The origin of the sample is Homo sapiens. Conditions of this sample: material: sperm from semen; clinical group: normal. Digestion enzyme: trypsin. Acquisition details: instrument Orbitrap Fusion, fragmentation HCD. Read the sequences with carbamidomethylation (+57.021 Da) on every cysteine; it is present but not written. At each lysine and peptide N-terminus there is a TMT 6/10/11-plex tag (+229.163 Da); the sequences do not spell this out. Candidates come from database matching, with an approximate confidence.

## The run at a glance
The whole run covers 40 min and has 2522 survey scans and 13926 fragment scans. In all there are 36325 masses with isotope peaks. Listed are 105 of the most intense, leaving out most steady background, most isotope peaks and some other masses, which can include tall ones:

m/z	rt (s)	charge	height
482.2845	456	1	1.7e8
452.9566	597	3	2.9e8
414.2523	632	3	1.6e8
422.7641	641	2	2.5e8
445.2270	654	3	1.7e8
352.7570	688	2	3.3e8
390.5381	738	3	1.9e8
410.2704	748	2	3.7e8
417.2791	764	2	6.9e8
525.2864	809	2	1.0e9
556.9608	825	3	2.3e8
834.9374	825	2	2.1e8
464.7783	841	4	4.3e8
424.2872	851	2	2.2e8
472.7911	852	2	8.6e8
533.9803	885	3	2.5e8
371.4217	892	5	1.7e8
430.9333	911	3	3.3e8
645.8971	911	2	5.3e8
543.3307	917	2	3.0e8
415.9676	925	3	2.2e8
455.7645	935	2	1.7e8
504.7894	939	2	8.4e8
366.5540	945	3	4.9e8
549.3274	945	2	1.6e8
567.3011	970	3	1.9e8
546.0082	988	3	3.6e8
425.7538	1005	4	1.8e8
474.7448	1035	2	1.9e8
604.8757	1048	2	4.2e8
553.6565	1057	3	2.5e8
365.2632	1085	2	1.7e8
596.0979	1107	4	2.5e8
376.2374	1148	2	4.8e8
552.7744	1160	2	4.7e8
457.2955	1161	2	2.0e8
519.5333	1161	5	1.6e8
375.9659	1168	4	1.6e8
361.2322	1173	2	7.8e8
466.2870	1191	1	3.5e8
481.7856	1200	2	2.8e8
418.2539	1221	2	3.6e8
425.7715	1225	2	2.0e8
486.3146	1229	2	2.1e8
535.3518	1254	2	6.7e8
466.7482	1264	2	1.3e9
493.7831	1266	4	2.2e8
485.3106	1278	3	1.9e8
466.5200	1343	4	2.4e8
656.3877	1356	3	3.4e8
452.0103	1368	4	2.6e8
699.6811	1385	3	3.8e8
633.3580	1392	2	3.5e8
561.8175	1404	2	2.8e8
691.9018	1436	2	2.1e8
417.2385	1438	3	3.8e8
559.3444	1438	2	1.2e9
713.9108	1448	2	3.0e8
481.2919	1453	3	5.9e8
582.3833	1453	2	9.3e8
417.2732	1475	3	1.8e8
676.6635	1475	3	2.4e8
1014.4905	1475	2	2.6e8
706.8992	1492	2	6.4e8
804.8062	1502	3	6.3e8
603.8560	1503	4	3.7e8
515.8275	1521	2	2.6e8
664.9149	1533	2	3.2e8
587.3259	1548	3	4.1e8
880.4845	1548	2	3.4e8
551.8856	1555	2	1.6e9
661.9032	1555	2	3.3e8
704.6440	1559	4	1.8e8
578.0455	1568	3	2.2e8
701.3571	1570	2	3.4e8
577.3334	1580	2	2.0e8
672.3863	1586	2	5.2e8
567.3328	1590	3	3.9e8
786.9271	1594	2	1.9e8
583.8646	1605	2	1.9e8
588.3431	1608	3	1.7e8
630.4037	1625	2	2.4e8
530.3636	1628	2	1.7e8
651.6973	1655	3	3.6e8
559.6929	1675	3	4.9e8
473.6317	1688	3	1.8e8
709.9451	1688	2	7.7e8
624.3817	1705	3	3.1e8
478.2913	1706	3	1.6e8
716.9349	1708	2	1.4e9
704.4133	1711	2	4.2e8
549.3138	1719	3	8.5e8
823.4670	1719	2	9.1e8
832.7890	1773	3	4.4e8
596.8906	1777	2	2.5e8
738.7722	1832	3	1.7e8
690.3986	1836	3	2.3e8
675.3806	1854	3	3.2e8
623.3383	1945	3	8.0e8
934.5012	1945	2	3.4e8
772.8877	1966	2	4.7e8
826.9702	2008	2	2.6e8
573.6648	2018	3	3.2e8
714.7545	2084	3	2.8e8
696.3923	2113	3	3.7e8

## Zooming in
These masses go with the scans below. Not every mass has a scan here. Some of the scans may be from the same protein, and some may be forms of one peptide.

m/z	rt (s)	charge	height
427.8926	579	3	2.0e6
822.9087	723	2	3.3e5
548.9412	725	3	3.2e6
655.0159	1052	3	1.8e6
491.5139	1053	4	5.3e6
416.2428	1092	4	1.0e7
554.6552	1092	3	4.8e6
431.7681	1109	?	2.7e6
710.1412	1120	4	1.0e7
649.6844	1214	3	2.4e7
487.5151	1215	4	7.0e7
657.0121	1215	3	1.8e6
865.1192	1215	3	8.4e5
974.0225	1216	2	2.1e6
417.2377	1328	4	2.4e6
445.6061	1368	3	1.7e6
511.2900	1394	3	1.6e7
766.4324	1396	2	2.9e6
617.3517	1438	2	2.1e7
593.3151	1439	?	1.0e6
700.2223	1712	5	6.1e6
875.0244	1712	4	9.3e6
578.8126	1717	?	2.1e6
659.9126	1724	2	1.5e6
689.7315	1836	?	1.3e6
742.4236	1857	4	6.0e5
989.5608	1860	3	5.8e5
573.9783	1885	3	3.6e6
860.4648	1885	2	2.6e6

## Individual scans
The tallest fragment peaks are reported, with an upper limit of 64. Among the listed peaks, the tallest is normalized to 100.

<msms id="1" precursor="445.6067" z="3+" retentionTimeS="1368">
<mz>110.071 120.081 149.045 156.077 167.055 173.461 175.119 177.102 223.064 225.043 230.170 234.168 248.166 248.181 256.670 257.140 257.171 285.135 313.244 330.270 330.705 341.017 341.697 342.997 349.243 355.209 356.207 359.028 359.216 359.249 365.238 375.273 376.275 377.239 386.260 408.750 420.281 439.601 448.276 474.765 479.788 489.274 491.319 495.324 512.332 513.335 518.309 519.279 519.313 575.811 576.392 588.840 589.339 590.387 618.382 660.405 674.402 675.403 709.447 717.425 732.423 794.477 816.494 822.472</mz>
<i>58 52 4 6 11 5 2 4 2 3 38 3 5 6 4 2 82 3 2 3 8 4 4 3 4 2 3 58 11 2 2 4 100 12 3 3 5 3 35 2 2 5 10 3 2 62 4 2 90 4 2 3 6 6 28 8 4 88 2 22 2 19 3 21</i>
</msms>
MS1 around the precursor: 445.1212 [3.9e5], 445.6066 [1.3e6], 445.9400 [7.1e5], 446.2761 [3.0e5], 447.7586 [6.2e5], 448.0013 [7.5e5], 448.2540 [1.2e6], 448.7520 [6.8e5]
What each peak is: 376.275 [y1] | 513.335 [y2] | 257.171 [y2^2] | 660.405 [y3] | 330.705 [y3^2] | 717.425 [y4] | 359.216 [y4^2] | 816.494 [y5] | 408.750 [y5^2] | 479.788 [y7^2] | 377.239 [b1] | 448.276 [b2] | 519.313 [b3] | 618.382 [b4] | 675.403 [b5] | 822.472 [b6] | 359.249 [y1-17] | 495.324 [y2-18] | 349.243 [a1] | 420.281 [a2] | 491.319 [a3] | 590.387 [a4] | 794.477 [a6] | 439.601 [prec-18^3] | 257.140 [int(FH-28)] | 285.135 [int(FH)] | 110.071 [imm(H)] | 120.081 [imm(F)] | 230.170 [cleaved tag]
ID: FAAVGFHK (prob. 99%)
Protein: Estradiol 17-beta-dehydrogenase 11 (HSD17B11, Q8NBQ5)

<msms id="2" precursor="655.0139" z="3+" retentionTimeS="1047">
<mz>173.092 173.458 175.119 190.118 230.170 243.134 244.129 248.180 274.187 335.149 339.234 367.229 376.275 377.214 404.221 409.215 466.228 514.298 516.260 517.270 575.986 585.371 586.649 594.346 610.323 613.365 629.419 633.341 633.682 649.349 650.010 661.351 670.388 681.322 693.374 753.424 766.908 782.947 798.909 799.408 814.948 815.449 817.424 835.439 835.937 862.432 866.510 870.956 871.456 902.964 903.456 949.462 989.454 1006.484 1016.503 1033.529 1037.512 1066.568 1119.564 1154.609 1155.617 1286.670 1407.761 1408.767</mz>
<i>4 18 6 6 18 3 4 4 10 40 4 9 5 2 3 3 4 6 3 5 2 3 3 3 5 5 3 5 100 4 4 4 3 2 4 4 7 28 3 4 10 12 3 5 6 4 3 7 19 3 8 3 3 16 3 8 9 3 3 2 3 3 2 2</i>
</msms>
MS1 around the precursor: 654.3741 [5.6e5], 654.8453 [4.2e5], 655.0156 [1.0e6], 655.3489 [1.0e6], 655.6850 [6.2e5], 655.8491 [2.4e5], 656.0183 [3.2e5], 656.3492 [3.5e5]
What each peak is: 175.119 [y1] | 335.149 [y2] | 404.221 [y4^2] | 1033.529 [y6] | 517.270 [y6^2] | 798.909 [y11^2] | 367.229 [b1] | 514.298 [b2] | 613.365 [b3] | 670.388 [b4] | 817.424 [b5] | 409.215 [b5^2] | 814.948 [b10^2] | 1016.503 [y6-17] | 1286.670 [y9-64] | 766.908 [y11-64^2] | 753.424 [b5-64] | 799.408 [b5-18] | 866.510 [b6-64] | 339.234 [a1] | 585.371 [a3] | 633.682 [prec-64^3] | 230.170 [cleaved tag] | 815.449 [b10^2 M+1]
ID: HFVGM[Oxidation]LPEKDCR (prob. 99%)
Protein: Destrin (DSTN, P60981)

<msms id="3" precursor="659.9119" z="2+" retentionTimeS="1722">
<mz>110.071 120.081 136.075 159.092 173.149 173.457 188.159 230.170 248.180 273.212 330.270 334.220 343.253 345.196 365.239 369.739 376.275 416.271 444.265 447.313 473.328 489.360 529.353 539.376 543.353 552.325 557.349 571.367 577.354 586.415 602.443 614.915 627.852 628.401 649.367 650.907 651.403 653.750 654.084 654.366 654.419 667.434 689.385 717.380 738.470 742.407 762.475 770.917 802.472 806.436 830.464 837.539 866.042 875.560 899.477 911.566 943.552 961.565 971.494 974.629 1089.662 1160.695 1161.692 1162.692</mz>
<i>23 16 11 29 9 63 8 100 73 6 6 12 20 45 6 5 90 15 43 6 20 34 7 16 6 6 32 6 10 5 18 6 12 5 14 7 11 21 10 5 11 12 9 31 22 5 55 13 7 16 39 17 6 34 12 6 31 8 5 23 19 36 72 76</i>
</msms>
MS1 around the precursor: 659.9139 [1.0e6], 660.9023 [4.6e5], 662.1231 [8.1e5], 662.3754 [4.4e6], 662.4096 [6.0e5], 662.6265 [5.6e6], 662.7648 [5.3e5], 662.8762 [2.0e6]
What each peak is: 376.275 [y1] | 489.360 [y2] | 602.443 [y3] | 762.475 [y4] | 875.560 [y5] | 974.629 [y6] | 345.196 [b1] | 444.265 [b2] | 557.349 [b3] | 717.380 [b4] | 830.464 [b5] | 943.552 [b6] | 416.271 [a2] | 529.353 [a3] | 689.385 [a4] | 802.472 [a5] | 650.907 [prec-18^2] | 651.403 [prec-17^2] | 230.170 [cleaved tag]
ID: DVICLIK (prob. 99%)
Protein: Nuclear pore complex protein Nup160 (NUP160, Q12769)

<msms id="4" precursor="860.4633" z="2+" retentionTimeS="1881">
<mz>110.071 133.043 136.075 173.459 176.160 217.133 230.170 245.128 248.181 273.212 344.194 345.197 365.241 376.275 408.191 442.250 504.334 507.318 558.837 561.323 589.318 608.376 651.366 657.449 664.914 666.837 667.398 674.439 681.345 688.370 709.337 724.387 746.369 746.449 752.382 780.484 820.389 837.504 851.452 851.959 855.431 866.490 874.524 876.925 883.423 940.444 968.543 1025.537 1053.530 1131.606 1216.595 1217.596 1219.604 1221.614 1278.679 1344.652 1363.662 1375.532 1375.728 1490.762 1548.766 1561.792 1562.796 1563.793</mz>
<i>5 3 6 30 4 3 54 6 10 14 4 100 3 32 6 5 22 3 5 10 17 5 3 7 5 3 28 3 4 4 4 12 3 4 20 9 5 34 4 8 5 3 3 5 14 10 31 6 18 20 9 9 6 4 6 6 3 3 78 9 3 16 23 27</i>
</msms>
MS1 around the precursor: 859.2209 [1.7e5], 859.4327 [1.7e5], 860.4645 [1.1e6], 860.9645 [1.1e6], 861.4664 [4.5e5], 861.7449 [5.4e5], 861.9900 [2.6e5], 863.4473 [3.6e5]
What each peak is: 376.275 [y1] | 504.334 [y2] | 667.398 [y3] | 780.484 [y4] | 837.504 [y5] | 968.543 [y6] | 1131.606 [y7] | 1278.679 [y8] | 1375.728 [y9] | 688.370 [y9^2] | 345.197 [b1] | 442.250 [b2] | 589.318 [b3] | 752.382 [b4] | 883.423 [b5] | 940.444 [b6] | 1053.530 [b7] | 1216.595 [b8] | 1344.652 [b9] | 561.323 [a3] | 724.387 [a4] | 855.431 [a5] | 1025.537 [a7] | 851.452 [prec-18^2] | 217.133 [int(PF-28)] | 245.128 [int(PF)] | 408.191 [int(PFY)] | 709.337 [int(PFYMGL)] | 136.075 [imm(Y)] | 230.170 [cleaved tag] | 851.959 [prec-18^2 M+1] | 1217.596 [b8 M+1]
ID: DPFYMGLYQK (prob. 99%)
Protein: NAD-dependent malic enzyme, mitochondrial (ME2, P23368)

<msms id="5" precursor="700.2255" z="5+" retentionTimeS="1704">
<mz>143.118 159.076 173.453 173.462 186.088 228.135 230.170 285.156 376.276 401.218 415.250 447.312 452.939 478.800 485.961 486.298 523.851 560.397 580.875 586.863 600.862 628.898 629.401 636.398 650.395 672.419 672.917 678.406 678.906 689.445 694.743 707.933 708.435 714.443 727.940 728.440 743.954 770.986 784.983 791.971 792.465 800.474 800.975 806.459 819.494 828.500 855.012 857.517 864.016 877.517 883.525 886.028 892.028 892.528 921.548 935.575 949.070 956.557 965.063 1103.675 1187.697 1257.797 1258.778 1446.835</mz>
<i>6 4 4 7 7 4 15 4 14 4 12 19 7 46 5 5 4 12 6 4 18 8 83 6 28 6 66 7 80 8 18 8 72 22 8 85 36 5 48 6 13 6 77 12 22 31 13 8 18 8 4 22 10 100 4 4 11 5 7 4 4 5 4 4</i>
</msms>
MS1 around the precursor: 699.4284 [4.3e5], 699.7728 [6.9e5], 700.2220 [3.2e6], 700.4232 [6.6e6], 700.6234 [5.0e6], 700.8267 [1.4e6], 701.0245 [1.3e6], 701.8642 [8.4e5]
What each peak is: 376.276 [y1] | 447.312 [y2] | 560.397 [y3] | 689.445 [y4] | 523.851 [y5^2] | 580.875 [y6^2] | 1257.797 [y7] | 629.401 [y7^2] | 672.917 [y8^2] | 708.435 [y9^2] | 743.954 [y10^2] | 800.975 [y11^2] | 857.517 [y12^2] | 886.028 [y13^2] | 921.548 [y14^2] | 965.063 [y15^2] | 415.250 [b2] | 478.800 [b5^2] | 600.862 [b7^2] | 650.395 [b8^2] | 678.906 [b9^2] | 728.440 [b10^2] | 784.983 [b11^2] | 828.500 [b12^2] | 864.016 [b13^2] | 892.528 [b14^2] | 949.070 [b15^2] | 672.419 [y4-17] | 791.971 [y11-18^2] | 792.465 [y11-17^2] | 877.517 [y13-17^2] | 956.557 [y15-17^2] | 819.494 [b12-18^2] | 855.012 [b13-18^2] | 883.525 [b14-18^2] | 159.076 [int(SA)] | 186.088 [int(NA)] | 228.135 [int(IN)] | 285.156 [int(GIN)] | 401.218 [int(PFVG)] | 230.170 [cleaved tag]
ID: GQPSKPFVGVLSAGINAASPNKELAK (prob. 90%)
Protein: Maltose/maltodextrin-binding periplasmic protein (malE, P0AEX9, Escherichia coli)

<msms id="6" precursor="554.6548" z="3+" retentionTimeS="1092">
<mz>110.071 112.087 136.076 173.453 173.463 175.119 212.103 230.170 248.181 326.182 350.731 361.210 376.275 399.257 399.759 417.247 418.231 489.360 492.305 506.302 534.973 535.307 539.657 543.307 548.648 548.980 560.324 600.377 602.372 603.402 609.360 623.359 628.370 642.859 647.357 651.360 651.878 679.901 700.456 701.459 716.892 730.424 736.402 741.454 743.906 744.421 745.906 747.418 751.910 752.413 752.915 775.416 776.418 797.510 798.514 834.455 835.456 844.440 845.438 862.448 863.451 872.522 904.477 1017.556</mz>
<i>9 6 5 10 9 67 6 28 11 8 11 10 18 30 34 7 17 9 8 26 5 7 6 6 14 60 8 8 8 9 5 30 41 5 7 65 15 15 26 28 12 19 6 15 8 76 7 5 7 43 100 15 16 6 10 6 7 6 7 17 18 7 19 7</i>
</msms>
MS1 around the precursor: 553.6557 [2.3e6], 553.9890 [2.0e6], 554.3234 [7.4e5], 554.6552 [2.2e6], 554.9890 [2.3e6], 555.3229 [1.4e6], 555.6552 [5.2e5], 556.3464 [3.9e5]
What each peak is: 175.119 [y1] | 417.247 [y3] | 651.360 [y5] | 326.182 [y5^2] | 361.210 [b1] | 418.231 [b2] | 628.370 [b4] | 741.454 [b5] | 506.302 [b7^2] | 623.359 [b9^2] | 679.901 [b10^2] | 744.421 [b11^2] | 904.477 [y7-17] | 1017.556 [y8-17] | 642.859 [y11-17^2] | 600.377 [a4] | 548.648 [prec-18^3] | 548.980 [prec-17^3] | 110.071 [imm(H)] | 112.087 [imm(R-17)] | 230.170 [cleaved tag]
ID: MGPLINRPHLER (prob. 99%)
Protein: 4-trimethylaminobutyraldehyde dehydrogenase (ALDH9A1, P49189)
Likely also present: VSGSSQSPPNLK, charge 3, m/z 553.66; its peaks: 376.275 [y1] | 489.360 [y2] | 560.324 [b4] | 603.402 [y3] | 647.357 [b5] | 700.456 [y4] | 775.416 [b6] | 797.510 [y5] | 862.448 [b7]

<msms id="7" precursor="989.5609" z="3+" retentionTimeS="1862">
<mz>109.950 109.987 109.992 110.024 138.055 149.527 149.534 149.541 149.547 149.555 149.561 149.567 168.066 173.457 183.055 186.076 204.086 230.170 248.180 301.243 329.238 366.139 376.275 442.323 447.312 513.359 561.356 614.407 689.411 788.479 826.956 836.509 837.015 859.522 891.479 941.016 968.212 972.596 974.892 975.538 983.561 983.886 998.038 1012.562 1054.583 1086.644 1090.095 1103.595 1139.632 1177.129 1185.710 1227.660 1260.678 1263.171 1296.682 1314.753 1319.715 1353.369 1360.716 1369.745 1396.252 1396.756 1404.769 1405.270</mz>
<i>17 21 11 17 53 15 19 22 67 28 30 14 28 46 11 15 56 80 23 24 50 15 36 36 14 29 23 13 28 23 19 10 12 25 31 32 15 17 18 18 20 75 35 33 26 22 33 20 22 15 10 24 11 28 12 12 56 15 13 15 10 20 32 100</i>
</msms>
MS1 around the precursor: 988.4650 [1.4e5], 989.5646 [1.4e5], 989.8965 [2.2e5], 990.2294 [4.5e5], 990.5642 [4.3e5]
What each peak is: 376.275 [y1] | 447.312 [y2] | 561.356 [y3] | 689.411 [y4] | 788.479 [y5] | 859.522 [y6] | 972.596 [y7] | 1086.644 [y8] | 1185.710 [y9] | 1314.753 [y10] | 836.509 [y11^2] | 1103.595 [y16^2] | 1177.129 [y17^2] | 1227.660 [y18^2] | 1263.171 [y19^2] | 1319.715 [y20^2] | 329.238 [b1] | 442.323 [b2] | 513.359 [b3] | 614.407 [b4] | 826.956 [b11^2] | 891.479 [b12^2] | 941.016 [b13^2] | 998.038 [b14^2] | 1054.583 [b15^2] | 1090.095 [b16^2] | 1139.632 [b17^2] | 1260.678 [b19^2] | 301.243 [a1] | 983.561 [prec-18^3] | 983.886 [prec-17^3] | 230.170 [cleaved tag] | 837.015 [y11^2 M+1]
ID: VIATFTCSGEKEVNLAVQNAK (prob. 99%)
Protein: 4-trimethylaminobutyraldehyde dehydrogenase (ALDH9A1, P49189)

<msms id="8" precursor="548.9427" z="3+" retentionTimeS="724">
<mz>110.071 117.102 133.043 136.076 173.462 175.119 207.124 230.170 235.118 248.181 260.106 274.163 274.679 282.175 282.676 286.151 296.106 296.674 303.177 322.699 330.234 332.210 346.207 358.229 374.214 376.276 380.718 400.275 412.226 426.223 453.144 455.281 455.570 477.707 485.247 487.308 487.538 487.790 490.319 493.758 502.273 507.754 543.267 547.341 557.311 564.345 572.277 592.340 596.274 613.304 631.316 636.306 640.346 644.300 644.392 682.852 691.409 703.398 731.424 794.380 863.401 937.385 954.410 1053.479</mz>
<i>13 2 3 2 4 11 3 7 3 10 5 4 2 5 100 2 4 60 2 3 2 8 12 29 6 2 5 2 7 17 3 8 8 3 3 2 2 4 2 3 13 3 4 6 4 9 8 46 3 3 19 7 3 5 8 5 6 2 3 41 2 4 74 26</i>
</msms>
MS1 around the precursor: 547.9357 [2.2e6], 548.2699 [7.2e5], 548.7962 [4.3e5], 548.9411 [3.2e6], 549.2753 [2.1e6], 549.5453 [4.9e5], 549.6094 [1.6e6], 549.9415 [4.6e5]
What each peak is: 175.119 [y1] | 303.177 [y2] | 374.214 [y3] | 502.273 [y4] | 631.316 [y5] | 794.380 [y6] | 954.410 [y7] | 477.707 [y7^2] | 1053.479 [y8] | 644.300 [y10^2] | 358.229 [b1] | 455.281 [b2] | 592.340 [b3] | 296.674 [b3^2] | 691.409 [b4] | 346.207 [b4^2] | 426.223 [b5^2] | 507.754 [b6^2] | 572.277 [b7^2] | 636.306 [b8^2] | 286.151 [y2-17] | 485.247 [y4-17] | 613.304 [y5-18] | 937.385 [y7-17] | 330.234 [a1] | 564.345 [a3] | 543.267 [prec-17^3] | 207.124 [int(PH-28)] | 235.118 [int(PH)] | 260.106 [int(VC)] | 453.144 [int(CYE)] | 110.071 [imm(H)] | 133.043 [imm(C(cam))] | 136.076 [imm(Y)] | 230.170 [cleaved tag]
ID: QPHVCYEQAQR (prob. 99%)
Protein: Tektin-like protein 1 (TEKTL1, Q8IYK2)

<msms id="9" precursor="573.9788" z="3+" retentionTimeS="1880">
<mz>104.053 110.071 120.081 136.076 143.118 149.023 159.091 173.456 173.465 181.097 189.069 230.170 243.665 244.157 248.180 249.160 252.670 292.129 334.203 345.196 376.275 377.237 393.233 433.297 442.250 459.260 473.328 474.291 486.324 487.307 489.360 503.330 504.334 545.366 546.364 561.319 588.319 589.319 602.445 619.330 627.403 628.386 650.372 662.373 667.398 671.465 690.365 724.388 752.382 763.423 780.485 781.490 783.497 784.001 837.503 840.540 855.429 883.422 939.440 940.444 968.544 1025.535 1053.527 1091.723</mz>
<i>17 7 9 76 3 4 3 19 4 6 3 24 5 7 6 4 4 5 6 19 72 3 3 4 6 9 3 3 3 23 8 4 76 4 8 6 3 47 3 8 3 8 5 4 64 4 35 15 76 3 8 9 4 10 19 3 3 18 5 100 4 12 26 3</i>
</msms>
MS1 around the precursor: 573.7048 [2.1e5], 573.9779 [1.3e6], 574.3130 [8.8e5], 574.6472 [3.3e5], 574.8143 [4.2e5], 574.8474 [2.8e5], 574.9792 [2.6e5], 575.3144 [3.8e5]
The same neutral mass as scan 4, at another charge and at about the same time. Recurring here: scan 4's b6, b7, y1, y2, y3, y4, y5 and y6.
What each peak is: 376.275 [y1] | 504.334 [y2] | 252.670 [y2^2] | 667.398 [y3] | 334.203 [y3^2] | 780.485 [y4] | 837.503 [y5] | 968.544 [y6] | 345.196 [b1] | 442.250 [b2] | 589.319 [b3] | 752.382 [b4] | 883.422 [b5] | 940.444 [b6] | 1053.527 [b7] | 486.324 [y2-18] | 487.307 [y2-17] | 244.157 [y2-17^2] | 650.372 [y3-17] | 561.319 [a3] | 724.388 [a4] | 855.429 [a5] | 1025.535 [a7] | 189.069 [int(MG)] | 292.129 [int(YQ)] | 104.053 [imm(M)] | 120.081 [imm(F)] | 136.076 [imm(Y)] | 230.170 [cleaved tag]
ID: DPFYMGLYQK (prob. 99%)
Protein: NAD-dependent malic enzyme, mitochondrial (ME2, P23368)

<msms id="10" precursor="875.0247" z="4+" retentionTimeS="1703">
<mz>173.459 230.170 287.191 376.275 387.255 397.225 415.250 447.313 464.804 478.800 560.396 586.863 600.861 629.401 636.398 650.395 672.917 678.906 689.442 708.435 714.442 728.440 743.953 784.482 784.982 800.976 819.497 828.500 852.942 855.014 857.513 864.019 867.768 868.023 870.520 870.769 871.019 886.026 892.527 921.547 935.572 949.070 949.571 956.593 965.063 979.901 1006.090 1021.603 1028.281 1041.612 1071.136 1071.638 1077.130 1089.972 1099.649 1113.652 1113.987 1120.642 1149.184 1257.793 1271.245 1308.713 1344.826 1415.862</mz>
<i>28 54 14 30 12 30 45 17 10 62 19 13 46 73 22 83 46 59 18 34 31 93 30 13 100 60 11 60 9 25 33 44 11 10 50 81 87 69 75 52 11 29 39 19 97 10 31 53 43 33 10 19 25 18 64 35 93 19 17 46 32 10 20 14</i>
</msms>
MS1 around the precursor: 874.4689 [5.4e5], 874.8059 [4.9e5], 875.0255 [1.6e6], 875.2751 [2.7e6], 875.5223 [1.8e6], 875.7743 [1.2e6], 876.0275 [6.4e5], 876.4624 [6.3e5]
Same neutral mass as scan 5, in a different charge state and at about the same time. Shared peaks include that scan's y8^2, y9^2, y10^2, y11^2, y12^2, y13^2, y14^2 and y15^2.
What each peak is: 376.275 [y1] | 447.313 [y2] | 560.396 [y3] | 689.442 [y4] | 1257.793 [y7] | 629.401 [y7^2] | 1344.826 [y8] | 672.917 [y8^2] | 1415.862 [y9] | 708.435 [y9^2] | 743.953 [y10^2] | 800.976 [y11^2] | 857.513 [y12^2] | 886.026 [y13^2] | 921.547 [y14^2] | 965.063 [y15^2] | 1021.603 [y16^2] | 1071.136 [y17^2] | 1099.649 [y18^2] | 1149.184 [y19^2] | 1271.245 [y21^2] | 1028.281 [y24^3] | 287.191 [b1] | 415.250 [b2] | 956.593 [b5] | 478.800 [b5^2] | 600.861 [b7^2] | 650.395 [b8^2] | 678.906 [b9^2] | 728.440 [b10^2] | 784.982 [b11^2] | 828.500 [b12^2] | 864.019 [b13^2] | 892.527 [b14^2] | 949.070 [b15^2] | 1006.090 [b16^2] | 1041.612 [b17^2] | 1077.130 [b18^2] | 1120.642 [b19^2] | 979.901 [b23^3] | 819.497 [b12-18^2] | 855.014 [b13-18^2] | 387.255 [a2] | 870.520 [prec-18^4] | 870.769 [prec-17^4] | 230.170 [cleaved tag] | 871.019 [prec-17^4 M+1] | 949.571 [b15^2 M+1] | 1071.638 [y17^2 M+1]
ID: GQPSKPFVGVLSAGINAASPNKELAK (prob. 99%)
Protein: Maltose/maltodextrin-binding periplasmic protein (malE, P0AEX9, Escherichia coli)

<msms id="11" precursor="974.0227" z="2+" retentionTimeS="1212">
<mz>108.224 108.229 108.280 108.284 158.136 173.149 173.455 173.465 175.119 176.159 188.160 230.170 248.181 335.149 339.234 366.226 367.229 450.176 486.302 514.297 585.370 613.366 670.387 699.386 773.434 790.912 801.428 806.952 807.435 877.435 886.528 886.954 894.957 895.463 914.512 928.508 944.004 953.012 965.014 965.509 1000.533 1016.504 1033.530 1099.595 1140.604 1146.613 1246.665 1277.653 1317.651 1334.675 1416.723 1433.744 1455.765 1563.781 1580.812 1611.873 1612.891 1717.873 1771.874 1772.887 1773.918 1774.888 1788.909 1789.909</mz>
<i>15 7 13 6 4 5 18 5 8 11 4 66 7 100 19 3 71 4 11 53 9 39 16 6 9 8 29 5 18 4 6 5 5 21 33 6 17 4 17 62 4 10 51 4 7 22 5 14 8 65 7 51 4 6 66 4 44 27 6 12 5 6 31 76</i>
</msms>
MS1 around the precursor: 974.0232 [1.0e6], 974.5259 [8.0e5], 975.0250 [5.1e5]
Compared with scan 2, the neutral mass is about 15.99 Da lighter. Shared peaks include that scan's b1, b2, b3, b4, y1, y2 and y6. Shifted by that mass, divided by the ion's charge: scan 2's b5 to 801.428, b10^2 to 806.952, y11^2 to 790.912.
What each peak is: 175.119 [y1] | 335.149 [y2] | 450.176 [y3] | 807.435 [y4] | 1033.530 [y6] | 1146.613 [y7] | 1277.653 [y8] | 1334.675 [y9] | 1433.744 [y10] | 1580.812 [y11] | 790.912 [y11^2] | 367.229 [b1] | 514.297 [b2] | 613.366 [b3] | 670.387 [b4] | 801.428 [b5] | 914.512 [b6] | 1140.604 [b8] | 1612.891 [b10] | 806.952 [b10^2] | 1016.504 [y6-17] | 1317.651 [y9-17] | 1416.723 [y10-17] | 1563.781 [y11-17] | 339.234 [a1] | 486.302 [a2] | 585.370 [a3] | 773.434 [a5] | 965.014 [prec-18^2] | 965.509 [prec-17^2] | 699.386 [int(PEKD)] | 230.170 [cleaved tag]
ID: HFVGMLPEKDCR (prob. 99%)
Protein: Destrin (DSTN, P60981)

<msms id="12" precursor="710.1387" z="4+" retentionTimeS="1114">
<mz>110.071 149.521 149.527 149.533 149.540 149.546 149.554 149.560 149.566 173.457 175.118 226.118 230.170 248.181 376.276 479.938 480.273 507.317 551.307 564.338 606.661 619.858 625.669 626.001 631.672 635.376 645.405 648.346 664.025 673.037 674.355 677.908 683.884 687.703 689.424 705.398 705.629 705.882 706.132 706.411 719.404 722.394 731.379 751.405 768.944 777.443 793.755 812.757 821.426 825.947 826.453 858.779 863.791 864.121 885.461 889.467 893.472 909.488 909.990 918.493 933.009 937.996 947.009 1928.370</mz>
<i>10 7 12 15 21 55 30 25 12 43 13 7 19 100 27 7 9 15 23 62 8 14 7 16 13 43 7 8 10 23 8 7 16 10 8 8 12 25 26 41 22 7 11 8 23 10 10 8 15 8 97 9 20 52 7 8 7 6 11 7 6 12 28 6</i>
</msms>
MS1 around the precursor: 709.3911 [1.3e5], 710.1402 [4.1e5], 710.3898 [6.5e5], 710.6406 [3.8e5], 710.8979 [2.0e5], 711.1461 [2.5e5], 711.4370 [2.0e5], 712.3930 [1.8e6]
What each peak is: 376.276 [y1] | 507.317 [y2] | 564.338 [y3] | 635.376 [y4] | 706.411 [y5] | 777.443 [y6] | 619.858 [b7^2] | 683.884 [b8^2] | 719.404 [b9^2] | 479.938 [b9^3] | 768.944 [b10^2] | 826.453 [b11^2] | 551.307 [b11^3] | 918.493 [b13^2] | 947.009 [b14^2] | 631.672 [b14^3] | 664.025 [b15^3] | 687.703 [b16^3] | 821.426 [b21^3] | 909.488 [b13-18^2] | 909.990 [b13-17^2] | 937.996 [b14-18^2] | 705.629 [prec-18^4] | 705.882 [prec-17^4] | 226.118 [int(GPA)] | 110.071 [imm(H)] | 230.170 [cleaved tag] | 480.273 [b9^3 M+1] | 706.132 [prec-17^4 M+1]
ID: GSKPCHIQAVDPSGPAAAAGMK (prob. 99%)
Protein: DEP domain-containing mTOR-interacting protein (DEPTOR, Q8TB45)

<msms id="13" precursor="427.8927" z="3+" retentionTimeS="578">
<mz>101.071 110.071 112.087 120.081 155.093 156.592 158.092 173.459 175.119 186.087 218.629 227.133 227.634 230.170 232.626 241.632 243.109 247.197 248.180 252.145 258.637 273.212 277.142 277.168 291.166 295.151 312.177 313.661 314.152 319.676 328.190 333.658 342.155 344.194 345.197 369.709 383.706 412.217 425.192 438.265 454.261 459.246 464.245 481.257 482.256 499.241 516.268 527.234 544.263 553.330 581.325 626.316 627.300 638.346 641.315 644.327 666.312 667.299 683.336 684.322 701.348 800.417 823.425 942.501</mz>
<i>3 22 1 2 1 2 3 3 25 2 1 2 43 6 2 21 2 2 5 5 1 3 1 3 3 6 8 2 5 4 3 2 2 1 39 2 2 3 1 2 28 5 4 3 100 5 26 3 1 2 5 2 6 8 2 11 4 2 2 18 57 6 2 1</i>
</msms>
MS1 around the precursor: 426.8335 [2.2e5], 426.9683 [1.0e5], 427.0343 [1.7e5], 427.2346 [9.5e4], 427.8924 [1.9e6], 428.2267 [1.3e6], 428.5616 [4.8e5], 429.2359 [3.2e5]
What each peak is: 175.119 [y1] | 312.177 [y2] | 156.592 [y2^2] | 459.246 [y3] | 516.268 [y4] | 258.637 [y4^2] | 644.327 [y5] | 701.348 [y6] | 800.417 [y7] | 345.197 [b1] | 482.256 [b2] | 241.632 [b2^2] | 581.325 [b3] | 291.166 [b3^2] | 638.346 [b4] | 319.676 [b4^2] | 383.706 [b5^2] | 823.425 [b6] | 412.217 [b6^2] | 158.092 [y1-17] | 295.151 [y2-17] | 499.241 [y4-17] | 627.300 [y5-17] | 314.152 [y5-17^2] | 684.322 [y6-17] | 464.245 [b2-18] | 232.626 [b2-18^2] | 454.261 [a2] | 553.330 [a3] | 186.087 [int(GQ)] | 243.109 [int(GQG)] | 342.155 [int(GFH)] | 101.071 [imm(Q)] | 110.071 [imm(H)] | 112.087 [imm(R-17)] | 120.081 [imm(F)] | 230.170 [cleaved tag]
ID: DHVGQGFHR (prob. 99%)
Protein: Spermatogenesis-associated protein 20 (SPATA20, Q8TB22)

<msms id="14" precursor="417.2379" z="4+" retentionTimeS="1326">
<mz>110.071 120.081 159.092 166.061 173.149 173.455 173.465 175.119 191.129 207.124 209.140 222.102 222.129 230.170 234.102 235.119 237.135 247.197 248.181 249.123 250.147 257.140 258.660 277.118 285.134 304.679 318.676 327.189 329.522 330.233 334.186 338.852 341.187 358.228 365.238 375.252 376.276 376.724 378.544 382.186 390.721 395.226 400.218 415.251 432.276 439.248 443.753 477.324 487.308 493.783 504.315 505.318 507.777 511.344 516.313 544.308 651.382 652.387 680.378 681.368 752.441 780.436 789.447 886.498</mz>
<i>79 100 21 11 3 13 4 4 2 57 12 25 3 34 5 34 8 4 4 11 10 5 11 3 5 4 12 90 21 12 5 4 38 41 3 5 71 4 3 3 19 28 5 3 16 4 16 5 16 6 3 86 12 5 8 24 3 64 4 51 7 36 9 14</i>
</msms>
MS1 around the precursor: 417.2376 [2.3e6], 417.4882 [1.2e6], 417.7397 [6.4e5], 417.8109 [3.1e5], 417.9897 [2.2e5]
What each peak is: 376.276 [y1] | 505.318 [y2] | 652.387 [y3] | 789.447 [y4] | 395.226 [y4^2] | 886.498 [y5] | 443.753 [y5^2] | 358.228 [b1] | 544.308 [b2] | 681.368 [b3] | 341.187 [b3^2] | 780.436 [b4] | 390.721 [b4^2] | 439.248 [b5^2] | 507.777 [b6^2] | 338.852 [b6^3] | 487.308 [y2-18] | 330.233 [a1] | 516.313 [a2] | 752.441 [a4] | 207.124 [int(PH-28)] | 209.140 [int(HV-28)] | 235.119 [int(PH)] | 237.135 [int(HV)] | 249.123 [int(FE-28)] | 257.140 [int(HF-28)] | 277.118 [int(FE)] | 285.134 [int(HF)] | 334.186 [int(HVP)] | 382.186 [int(PHF)] | 110.071 [imm(H)] | 120.081 [imm(F)] | 159.092 [imm(W)] | 230.170 [cleaved tag]
ID: QWHVPHFEK (prob. 99%)
Protein: Spermatogenesis-associated protein 20 (SPATA20, Q8TB22)

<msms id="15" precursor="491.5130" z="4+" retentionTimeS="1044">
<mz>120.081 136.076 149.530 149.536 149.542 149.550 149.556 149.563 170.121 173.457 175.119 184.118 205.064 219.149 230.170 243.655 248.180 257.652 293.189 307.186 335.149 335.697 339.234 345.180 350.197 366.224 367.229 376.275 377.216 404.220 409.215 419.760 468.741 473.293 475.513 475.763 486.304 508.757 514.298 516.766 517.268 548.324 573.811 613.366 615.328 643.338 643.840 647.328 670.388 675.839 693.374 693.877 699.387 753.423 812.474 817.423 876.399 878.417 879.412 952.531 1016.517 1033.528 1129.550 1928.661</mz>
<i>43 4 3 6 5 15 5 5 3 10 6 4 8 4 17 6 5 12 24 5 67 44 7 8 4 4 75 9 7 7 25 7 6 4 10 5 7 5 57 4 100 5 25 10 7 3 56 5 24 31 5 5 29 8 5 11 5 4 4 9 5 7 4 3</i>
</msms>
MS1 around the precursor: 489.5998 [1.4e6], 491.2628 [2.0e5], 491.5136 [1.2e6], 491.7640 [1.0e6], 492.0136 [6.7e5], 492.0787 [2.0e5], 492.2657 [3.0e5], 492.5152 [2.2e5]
Same neutral mass as scan 2, in a different charge state and at about the same time. The peaks in common include that scan's b4, b5, b5^2, y1, y2, y4^2, y6 and y6^2.
What each peak is: 175.119 [y1] | 335.149 [y2] | 404.220 [y4^2] | 468.741 [y5^2] | 1033.528 [y6] | 517.268 [y6^2] | 345.180 [y6^3] | 573.811 [y7^2] | 647.328 [y8^2] | 675.839 [y9^2] | 367.229 [b1] | 184.118 [b1^2] | 514.298 [b2] | 257.652 [b2^2] | 613.366 [b3] | 307.186 [b3^2] | 670.388 [b4] | 335.697 [b4^2] | 817.423 [b5] | 409.215 [b5^2] | 508.757 [y6-17^2] | 615.328 [y8-64^2] | 643.840 [y9-64^2] | 753.423 [b5-64] | 339.234 [a1] | 486.304 [a2] | 475.513 [prec-64^4] | 205.064 [int(GM[Oxidation])] | 473.293 [int(KD)] | 699.387 [int(PEKD)] | 120.081 [imm(F)] | 230.170 [cleaved tag] | 475.763 [prec-64^4 M+1]
ID: HFVGM[Oxidation]LPEKDCR (prob. 99%)
Protein: Destrin (DSTN, P60981)

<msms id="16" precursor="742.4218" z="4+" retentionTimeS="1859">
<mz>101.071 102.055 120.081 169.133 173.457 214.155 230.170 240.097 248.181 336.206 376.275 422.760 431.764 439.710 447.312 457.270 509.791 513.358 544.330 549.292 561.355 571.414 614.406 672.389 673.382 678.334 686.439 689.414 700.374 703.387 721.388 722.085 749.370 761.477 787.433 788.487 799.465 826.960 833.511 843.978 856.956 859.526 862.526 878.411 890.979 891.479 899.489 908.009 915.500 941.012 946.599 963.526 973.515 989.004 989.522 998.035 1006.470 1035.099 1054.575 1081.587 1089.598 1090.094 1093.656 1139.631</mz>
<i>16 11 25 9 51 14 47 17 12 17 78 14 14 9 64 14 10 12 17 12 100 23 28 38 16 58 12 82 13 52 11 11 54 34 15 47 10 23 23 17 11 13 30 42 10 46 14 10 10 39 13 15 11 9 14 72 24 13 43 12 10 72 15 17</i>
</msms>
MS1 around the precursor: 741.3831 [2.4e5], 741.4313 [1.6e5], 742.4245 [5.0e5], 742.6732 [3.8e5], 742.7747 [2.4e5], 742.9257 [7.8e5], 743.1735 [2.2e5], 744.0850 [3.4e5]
The same neutral mass as scan 7, at another charge and at about the same time. Recurring here: that scan's b16^2, b17^2, y1, y2, y3, y4, y5 and y6.
What each peak is: 376.275 [y1] | 447.312 [y2] | 561.355 [y3] | 689.414 [y4] | 788.487 [y5] | 859.526 [y6] | 513.358 [b3] | 614.406 [b4] | 761.477 [b5] | 862.526 [b6] | 826.960 [b11^2] | 891.479 [b12^2] | 941.012 [b13^2] | 998.035 [b14^2] | 1054.575 [b15^2] | 1090.094 [b16^2] | 1139.631 [b17^2] | 544.330 [y3-17] | 672.389 [y4-17] | 989.522 [b14-17^2] | 1081.587 [b16-17^2] | 101.071 [imm(Q)] | 102.055 [imm(E)] | 120.081 [imm(F)] | 230.170 [cleaved tag]
ID: VIATFTCSGEKEVNLAVQNAK (prob. 99%)
Protein: 4-trimethylaminobutyraldehyde dehydrogenase (ALDH9A1, P49189)

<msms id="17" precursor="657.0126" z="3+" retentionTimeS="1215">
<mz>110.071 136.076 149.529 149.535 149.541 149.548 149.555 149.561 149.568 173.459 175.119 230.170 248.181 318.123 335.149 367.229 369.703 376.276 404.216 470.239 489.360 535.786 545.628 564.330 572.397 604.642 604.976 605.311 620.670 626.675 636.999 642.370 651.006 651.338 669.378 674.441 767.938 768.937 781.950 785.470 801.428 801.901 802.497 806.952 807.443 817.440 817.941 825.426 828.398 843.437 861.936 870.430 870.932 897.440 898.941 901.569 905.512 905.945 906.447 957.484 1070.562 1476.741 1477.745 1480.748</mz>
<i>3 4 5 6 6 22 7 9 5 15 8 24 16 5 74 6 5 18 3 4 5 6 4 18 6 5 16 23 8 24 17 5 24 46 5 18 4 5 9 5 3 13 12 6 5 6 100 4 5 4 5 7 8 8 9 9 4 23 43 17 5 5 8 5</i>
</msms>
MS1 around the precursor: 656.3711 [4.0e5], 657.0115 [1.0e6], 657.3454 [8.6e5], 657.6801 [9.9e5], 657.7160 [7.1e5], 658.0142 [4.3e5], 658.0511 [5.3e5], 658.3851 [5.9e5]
What each peak is: 175.119 [y1] | 335.149 [y2] | 801.901 [y11^2] | 367.229 [b1] | 801.428 [b5] | 817.941 [b10^2] | 318.123 [y2-17] | 651.006 [prec-18^3] | 651.338 [prec-17^3] | 110.071 [imm(H)] | 230.170 [cleaved tag]
ID: HFVGMLPEKDCR, carrying a sodium ion in place of a proton (+21.982 Da) at an undetermined site (prob. 40%); alternatively none of these (prob. 60%)
Protein: Destrin (DSTN, P60981), if the peptide is right

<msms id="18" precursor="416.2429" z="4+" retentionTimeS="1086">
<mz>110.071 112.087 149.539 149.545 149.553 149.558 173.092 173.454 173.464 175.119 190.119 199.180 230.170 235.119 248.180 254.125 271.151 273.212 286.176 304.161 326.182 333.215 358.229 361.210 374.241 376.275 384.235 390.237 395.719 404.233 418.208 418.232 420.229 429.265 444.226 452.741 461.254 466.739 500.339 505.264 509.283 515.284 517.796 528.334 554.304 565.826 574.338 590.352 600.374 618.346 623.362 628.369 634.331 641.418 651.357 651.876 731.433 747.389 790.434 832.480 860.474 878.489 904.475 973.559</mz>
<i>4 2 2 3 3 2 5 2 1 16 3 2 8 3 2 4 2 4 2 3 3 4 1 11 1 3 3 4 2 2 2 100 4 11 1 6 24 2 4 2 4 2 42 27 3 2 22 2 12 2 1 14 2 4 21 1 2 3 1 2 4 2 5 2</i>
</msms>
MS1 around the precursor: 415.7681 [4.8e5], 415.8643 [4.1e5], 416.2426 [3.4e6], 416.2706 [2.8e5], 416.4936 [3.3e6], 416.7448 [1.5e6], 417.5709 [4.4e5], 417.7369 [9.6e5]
Same neutral mass as scan 6, in a different charge state and at about the same time. The peaks in common include scan 6's b1, b2, b4, b9^2, y1, y5 and y5^2.
What each peak is: 175.119 [y1] | 304.161 [y2] | 554.304 [y4] | 651.357 [y5] | 326.182 [y5^2] | 404.233 [y6^2] | 461.254 [y7^2] | 517.796 [y8^2] | 574.338 [y9^2] | 361.210 [b1] | 418.232 [b2] | 515.284 [b3] | 628.369 [b4] | 623.362 [b9^2] | 634.331 [y5-17] | 790.434 [y6-17] | 395.719 [y6-17^2] | 904.475 [y7-17] | 452.741 [y7-17^2] | 509.283 [y8-17^2] | 565.826 [y9-17^2] | 333.215 [a1] | 390.237 [a2] | 600.374 [a4] | 235.119 [int(PH)] | 271.151 [int(NR)] | 384.235 [int(INR)] | 505.264 [int(NRPH)] | 110.071 [imm(H)] | 112.087 [imm(R-17)] | 230.170 [cleaved tag]
ID: MGPLINRPHLER (prob. 99%)
Protein: 4-trimethylaminobutyraldehyde dehydrogenase (ALDH9A1, P49189)

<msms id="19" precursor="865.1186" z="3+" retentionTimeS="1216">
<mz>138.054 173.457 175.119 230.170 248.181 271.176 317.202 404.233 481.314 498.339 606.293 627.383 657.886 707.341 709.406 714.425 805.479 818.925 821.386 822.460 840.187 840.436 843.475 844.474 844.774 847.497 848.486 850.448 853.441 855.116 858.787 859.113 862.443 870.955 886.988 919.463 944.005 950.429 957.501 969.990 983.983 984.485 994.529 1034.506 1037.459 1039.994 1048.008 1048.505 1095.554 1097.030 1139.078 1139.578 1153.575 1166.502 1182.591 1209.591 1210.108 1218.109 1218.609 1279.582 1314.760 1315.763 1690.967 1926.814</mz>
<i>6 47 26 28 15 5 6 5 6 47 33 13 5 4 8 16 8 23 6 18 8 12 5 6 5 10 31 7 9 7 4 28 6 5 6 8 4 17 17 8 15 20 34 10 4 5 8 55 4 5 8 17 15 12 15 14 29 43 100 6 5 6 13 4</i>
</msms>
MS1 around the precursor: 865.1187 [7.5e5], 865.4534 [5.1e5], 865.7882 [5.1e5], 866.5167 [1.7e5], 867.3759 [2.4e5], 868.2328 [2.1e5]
What each peak is: 175.119 [y1] | 498.339 [y4] | 627.383 [y5] | 957.501 [y8] | 1314.760 [y9] | 657.886 [y9^2] | 714.425 [y10^2] | 822.460 [y12^2] | 886.988 [y13^2] | 944.005 [y14^2] | 994.529 [y15^2] | 1095.554 [y17^2] | 1139.078 [y18^2] | 317.202 [b1] | 404.233 [b2] | 606.293 [b4] | 707.341 [b5] | 821.386 [b6] | 950.429 [b7] | 1037.459 [b8] | 1166.502 [b9] | 1279.582 [b10] | 818.925 [b11^2] | 862.443 [b12^2] | 919.463 [b13^2] | 983.983 [b14^2] | 1048.505 [b15^2] | 1097.030 [b16^2] | 1153.575 [b17^2] | 1210.108 [b18^2] | 271.176 [y2-17] | 481.314 [y4-17] | 853.441 [y7-17] | 1039.994 [b15-17^2] | 859.113 [prec-18^3] | 230.170 [cleaved tag] | 984.485 [b14^2 M+1] | 1139.578 [y18^2 M+1] | 1315.763 [y9 M+1]
ID: SSSDTNESEIKSNEEPLLR (prob. 99%)
Protein: Ribonucleoside-diphosphate reductase subunit M2 B (RRM2B, Q7LG56)

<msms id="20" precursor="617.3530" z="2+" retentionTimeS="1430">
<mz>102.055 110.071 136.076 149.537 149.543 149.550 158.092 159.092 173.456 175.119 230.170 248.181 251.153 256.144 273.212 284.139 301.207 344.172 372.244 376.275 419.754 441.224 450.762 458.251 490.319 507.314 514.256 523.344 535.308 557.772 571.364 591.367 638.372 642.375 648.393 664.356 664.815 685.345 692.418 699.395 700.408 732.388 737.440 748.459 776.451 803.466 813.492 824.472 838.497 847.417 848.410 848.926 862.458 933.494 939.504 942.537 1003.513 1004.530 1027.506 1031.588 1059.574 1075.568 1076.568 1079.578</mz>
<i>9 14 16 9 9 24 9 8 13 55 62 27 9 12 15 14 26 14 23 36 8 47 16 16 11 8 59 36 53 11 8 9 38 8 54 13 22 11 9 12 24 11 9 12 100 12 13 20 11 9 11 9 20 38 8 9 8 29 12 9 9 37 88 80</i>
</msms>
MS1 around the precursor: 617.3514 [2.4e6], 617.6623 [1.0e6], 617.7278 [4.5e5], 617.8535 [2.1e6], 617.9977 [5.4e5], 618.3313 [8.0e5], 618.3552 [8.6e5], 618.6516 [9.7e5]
What each peak is: 175.119 [y1] | 458.251 [y3] | 699.395 [y5] | 862.458 [y6] | 933.494 [y7] | 301.207 [b1] | 372.244 [b2] | 535.308 [b3] | 648.393 [b4] | 776.451 [b5] | 1059.574 [b7] | 158.092 [y1-17] | 344.172 [y2-17] | 441.224 [y3-17] | 273.212 [a1] | 507.314 [a3] | 748.459 [a5] | 1031.588 [a7] | 136.076 [imm(Y)] | 159.092 [imm(W)] | 230.170 [cleaved tag]
ID: AAYIQPWR (prob. 99%)
Protein: Tektin-like protein 1 (TEKTL1, Q8IYK2)

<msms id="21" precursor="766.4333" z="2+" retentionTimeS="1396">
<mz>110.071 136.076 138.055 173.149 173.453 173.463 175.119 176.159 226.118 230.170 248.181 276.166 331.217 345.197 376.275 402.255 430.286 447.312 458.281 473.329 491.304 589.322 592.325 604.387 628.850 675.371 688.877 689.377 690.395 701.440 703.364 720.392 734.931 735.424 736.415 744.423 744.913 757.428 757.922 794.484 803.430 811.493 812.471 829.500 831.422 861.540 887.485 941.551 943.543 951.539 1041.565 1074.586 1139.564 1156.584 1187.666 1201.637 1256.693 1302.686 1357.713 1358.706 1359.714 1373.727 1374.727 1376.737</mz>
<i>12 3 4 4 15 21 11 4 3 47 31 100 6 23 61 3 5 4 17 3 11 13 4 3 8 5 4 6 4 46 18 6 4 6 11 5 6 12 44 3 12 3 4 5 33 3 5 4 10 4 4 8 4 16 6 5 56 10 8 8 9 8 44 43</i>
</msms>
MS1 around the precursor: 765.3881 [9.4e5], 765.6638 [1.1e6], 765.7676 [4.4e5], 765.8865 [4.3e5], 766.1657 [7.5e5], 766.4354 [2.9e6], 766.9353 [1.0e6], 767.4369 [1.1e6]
What each peak is: 376.275 [y1] | 491.304 [y2] | 604.387 [y3] | 701.440 [y4] | 829.500 [y5] | 943.543 [y6] | 1074.586 [y7] | 1187.666 [y8] | 345.197 [b1] | 458.281 [b2] | 589.322 [b3] | 703.364 [b4] | 831.422 [b5] | 1041.565 [b7] | 1156.584 [b8] | 811.493 [y5-18] | 812.471 [y5-17] | 1139.564 [b8-17] | 430.286 [a2] | 675.371 [a4] | 803.430 [a5] | 757.428 [prec-18^2] | 757.922 [prec-17^2] | 230.170 [cleaved tag]
ID: DLMNQPLDK (prob. 99%)
Protein: Tektin-like protein 1 (TEKTL1, Q8IYK2)

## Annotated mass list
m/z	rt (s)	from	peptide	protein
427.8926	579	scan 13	DHVGQGFHR	SPATA20
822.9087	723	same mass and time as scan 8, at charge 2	QPHVCYEQAQR	TEKTL1
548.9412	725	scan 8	QPHVCYEQAQR	TEKTL1
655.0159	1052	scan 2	HFVGM[Oxidation]LPEKDCR	DSTN
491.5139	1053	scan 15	HFVGM[Oxidation]LPEKDCR	DSTN
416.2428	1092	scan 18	MGPLINRPHLER	ALDH9A1
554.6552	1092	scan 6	MGPLINRPHLER	ALDH9A1
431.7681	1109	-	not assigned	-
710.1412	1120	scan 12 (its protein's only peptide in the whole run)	GSKPCHIQAVDPSGPAAAAGMK	DEPTOR (rests on one peptide)
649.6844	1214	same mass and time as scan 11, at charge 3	HFVGMLPEKDCR	DSTN
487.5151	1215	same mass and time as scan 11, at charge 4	HFVGMLPEKDCR	DSTN
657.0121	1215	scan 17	HFVGMLPEKDCR with a sodium ion in place of a proton (+21.982 Da) (unlocalised) (only a guess)	DSTN, if the peptide is right
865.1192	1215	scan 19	SSSDTNESEIKSNEEPLLR	RRM2B
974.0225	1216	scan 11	HFVGMLPEKDCR	DSTN
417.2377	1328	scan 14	QWHVPHFEK	SPATA20
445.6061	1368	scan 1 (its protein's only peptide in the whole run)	FAAVGFHK	HSD17B11 (rests on one peptide)
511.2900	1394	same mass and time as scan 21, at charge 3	DLMNQPLDK	TEKTL1
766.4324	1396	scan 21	DLMNQPLDK	TEKTL1
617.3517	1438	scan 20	AAYIQPWR	TEKTL1
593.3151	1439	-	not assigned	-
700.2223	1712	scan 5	GQPSKPFVGVLSAGINAASPNKELAK	malE
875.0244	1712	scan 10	GQPSKPFVGVLSAGINAASPNKELAK	malE
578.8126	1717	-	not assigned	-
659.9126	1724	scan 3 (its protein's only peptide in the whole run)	DVICLIK	NUP160 (rests on one peptide)
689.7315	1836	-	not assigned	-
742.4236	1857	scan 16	VIATFTCSGEKEVNLAVQNAK	ALDH9A1
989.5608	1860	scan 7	VIATFTCSGEKEVNLAVQNAK	ALDH9A1
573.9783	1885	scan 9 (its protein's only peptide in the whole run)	DPFYMGLYQK	ME2 (rests on one peptide)
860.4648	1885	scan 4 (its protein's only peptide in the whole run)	DPFYMGLYQK	ME2 (rests on one peptide)

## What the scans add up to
- Scans 6, 7, 16 and 18: 2 peptides of 4-trimethylaminobutyraldehyde dehydrogenase (ALDH9A1, P49189). These scans cover residues 39-59 and 327-338 of its 494 residues.
- Scans 8, 20 and 21: 3 peptides of Tektin-like protein 1 (TEKTL1, Q8IYK2). These scans cover residues 65-72, 246-254 and 469-479 of its 499 residues.
- Scans 13 and 14: 2 peptides of Spermatogenesis-associated protein 20 (SPATA20, Q8TB22). These scans cover residues 311-319 and 325-333 of its 786 residues.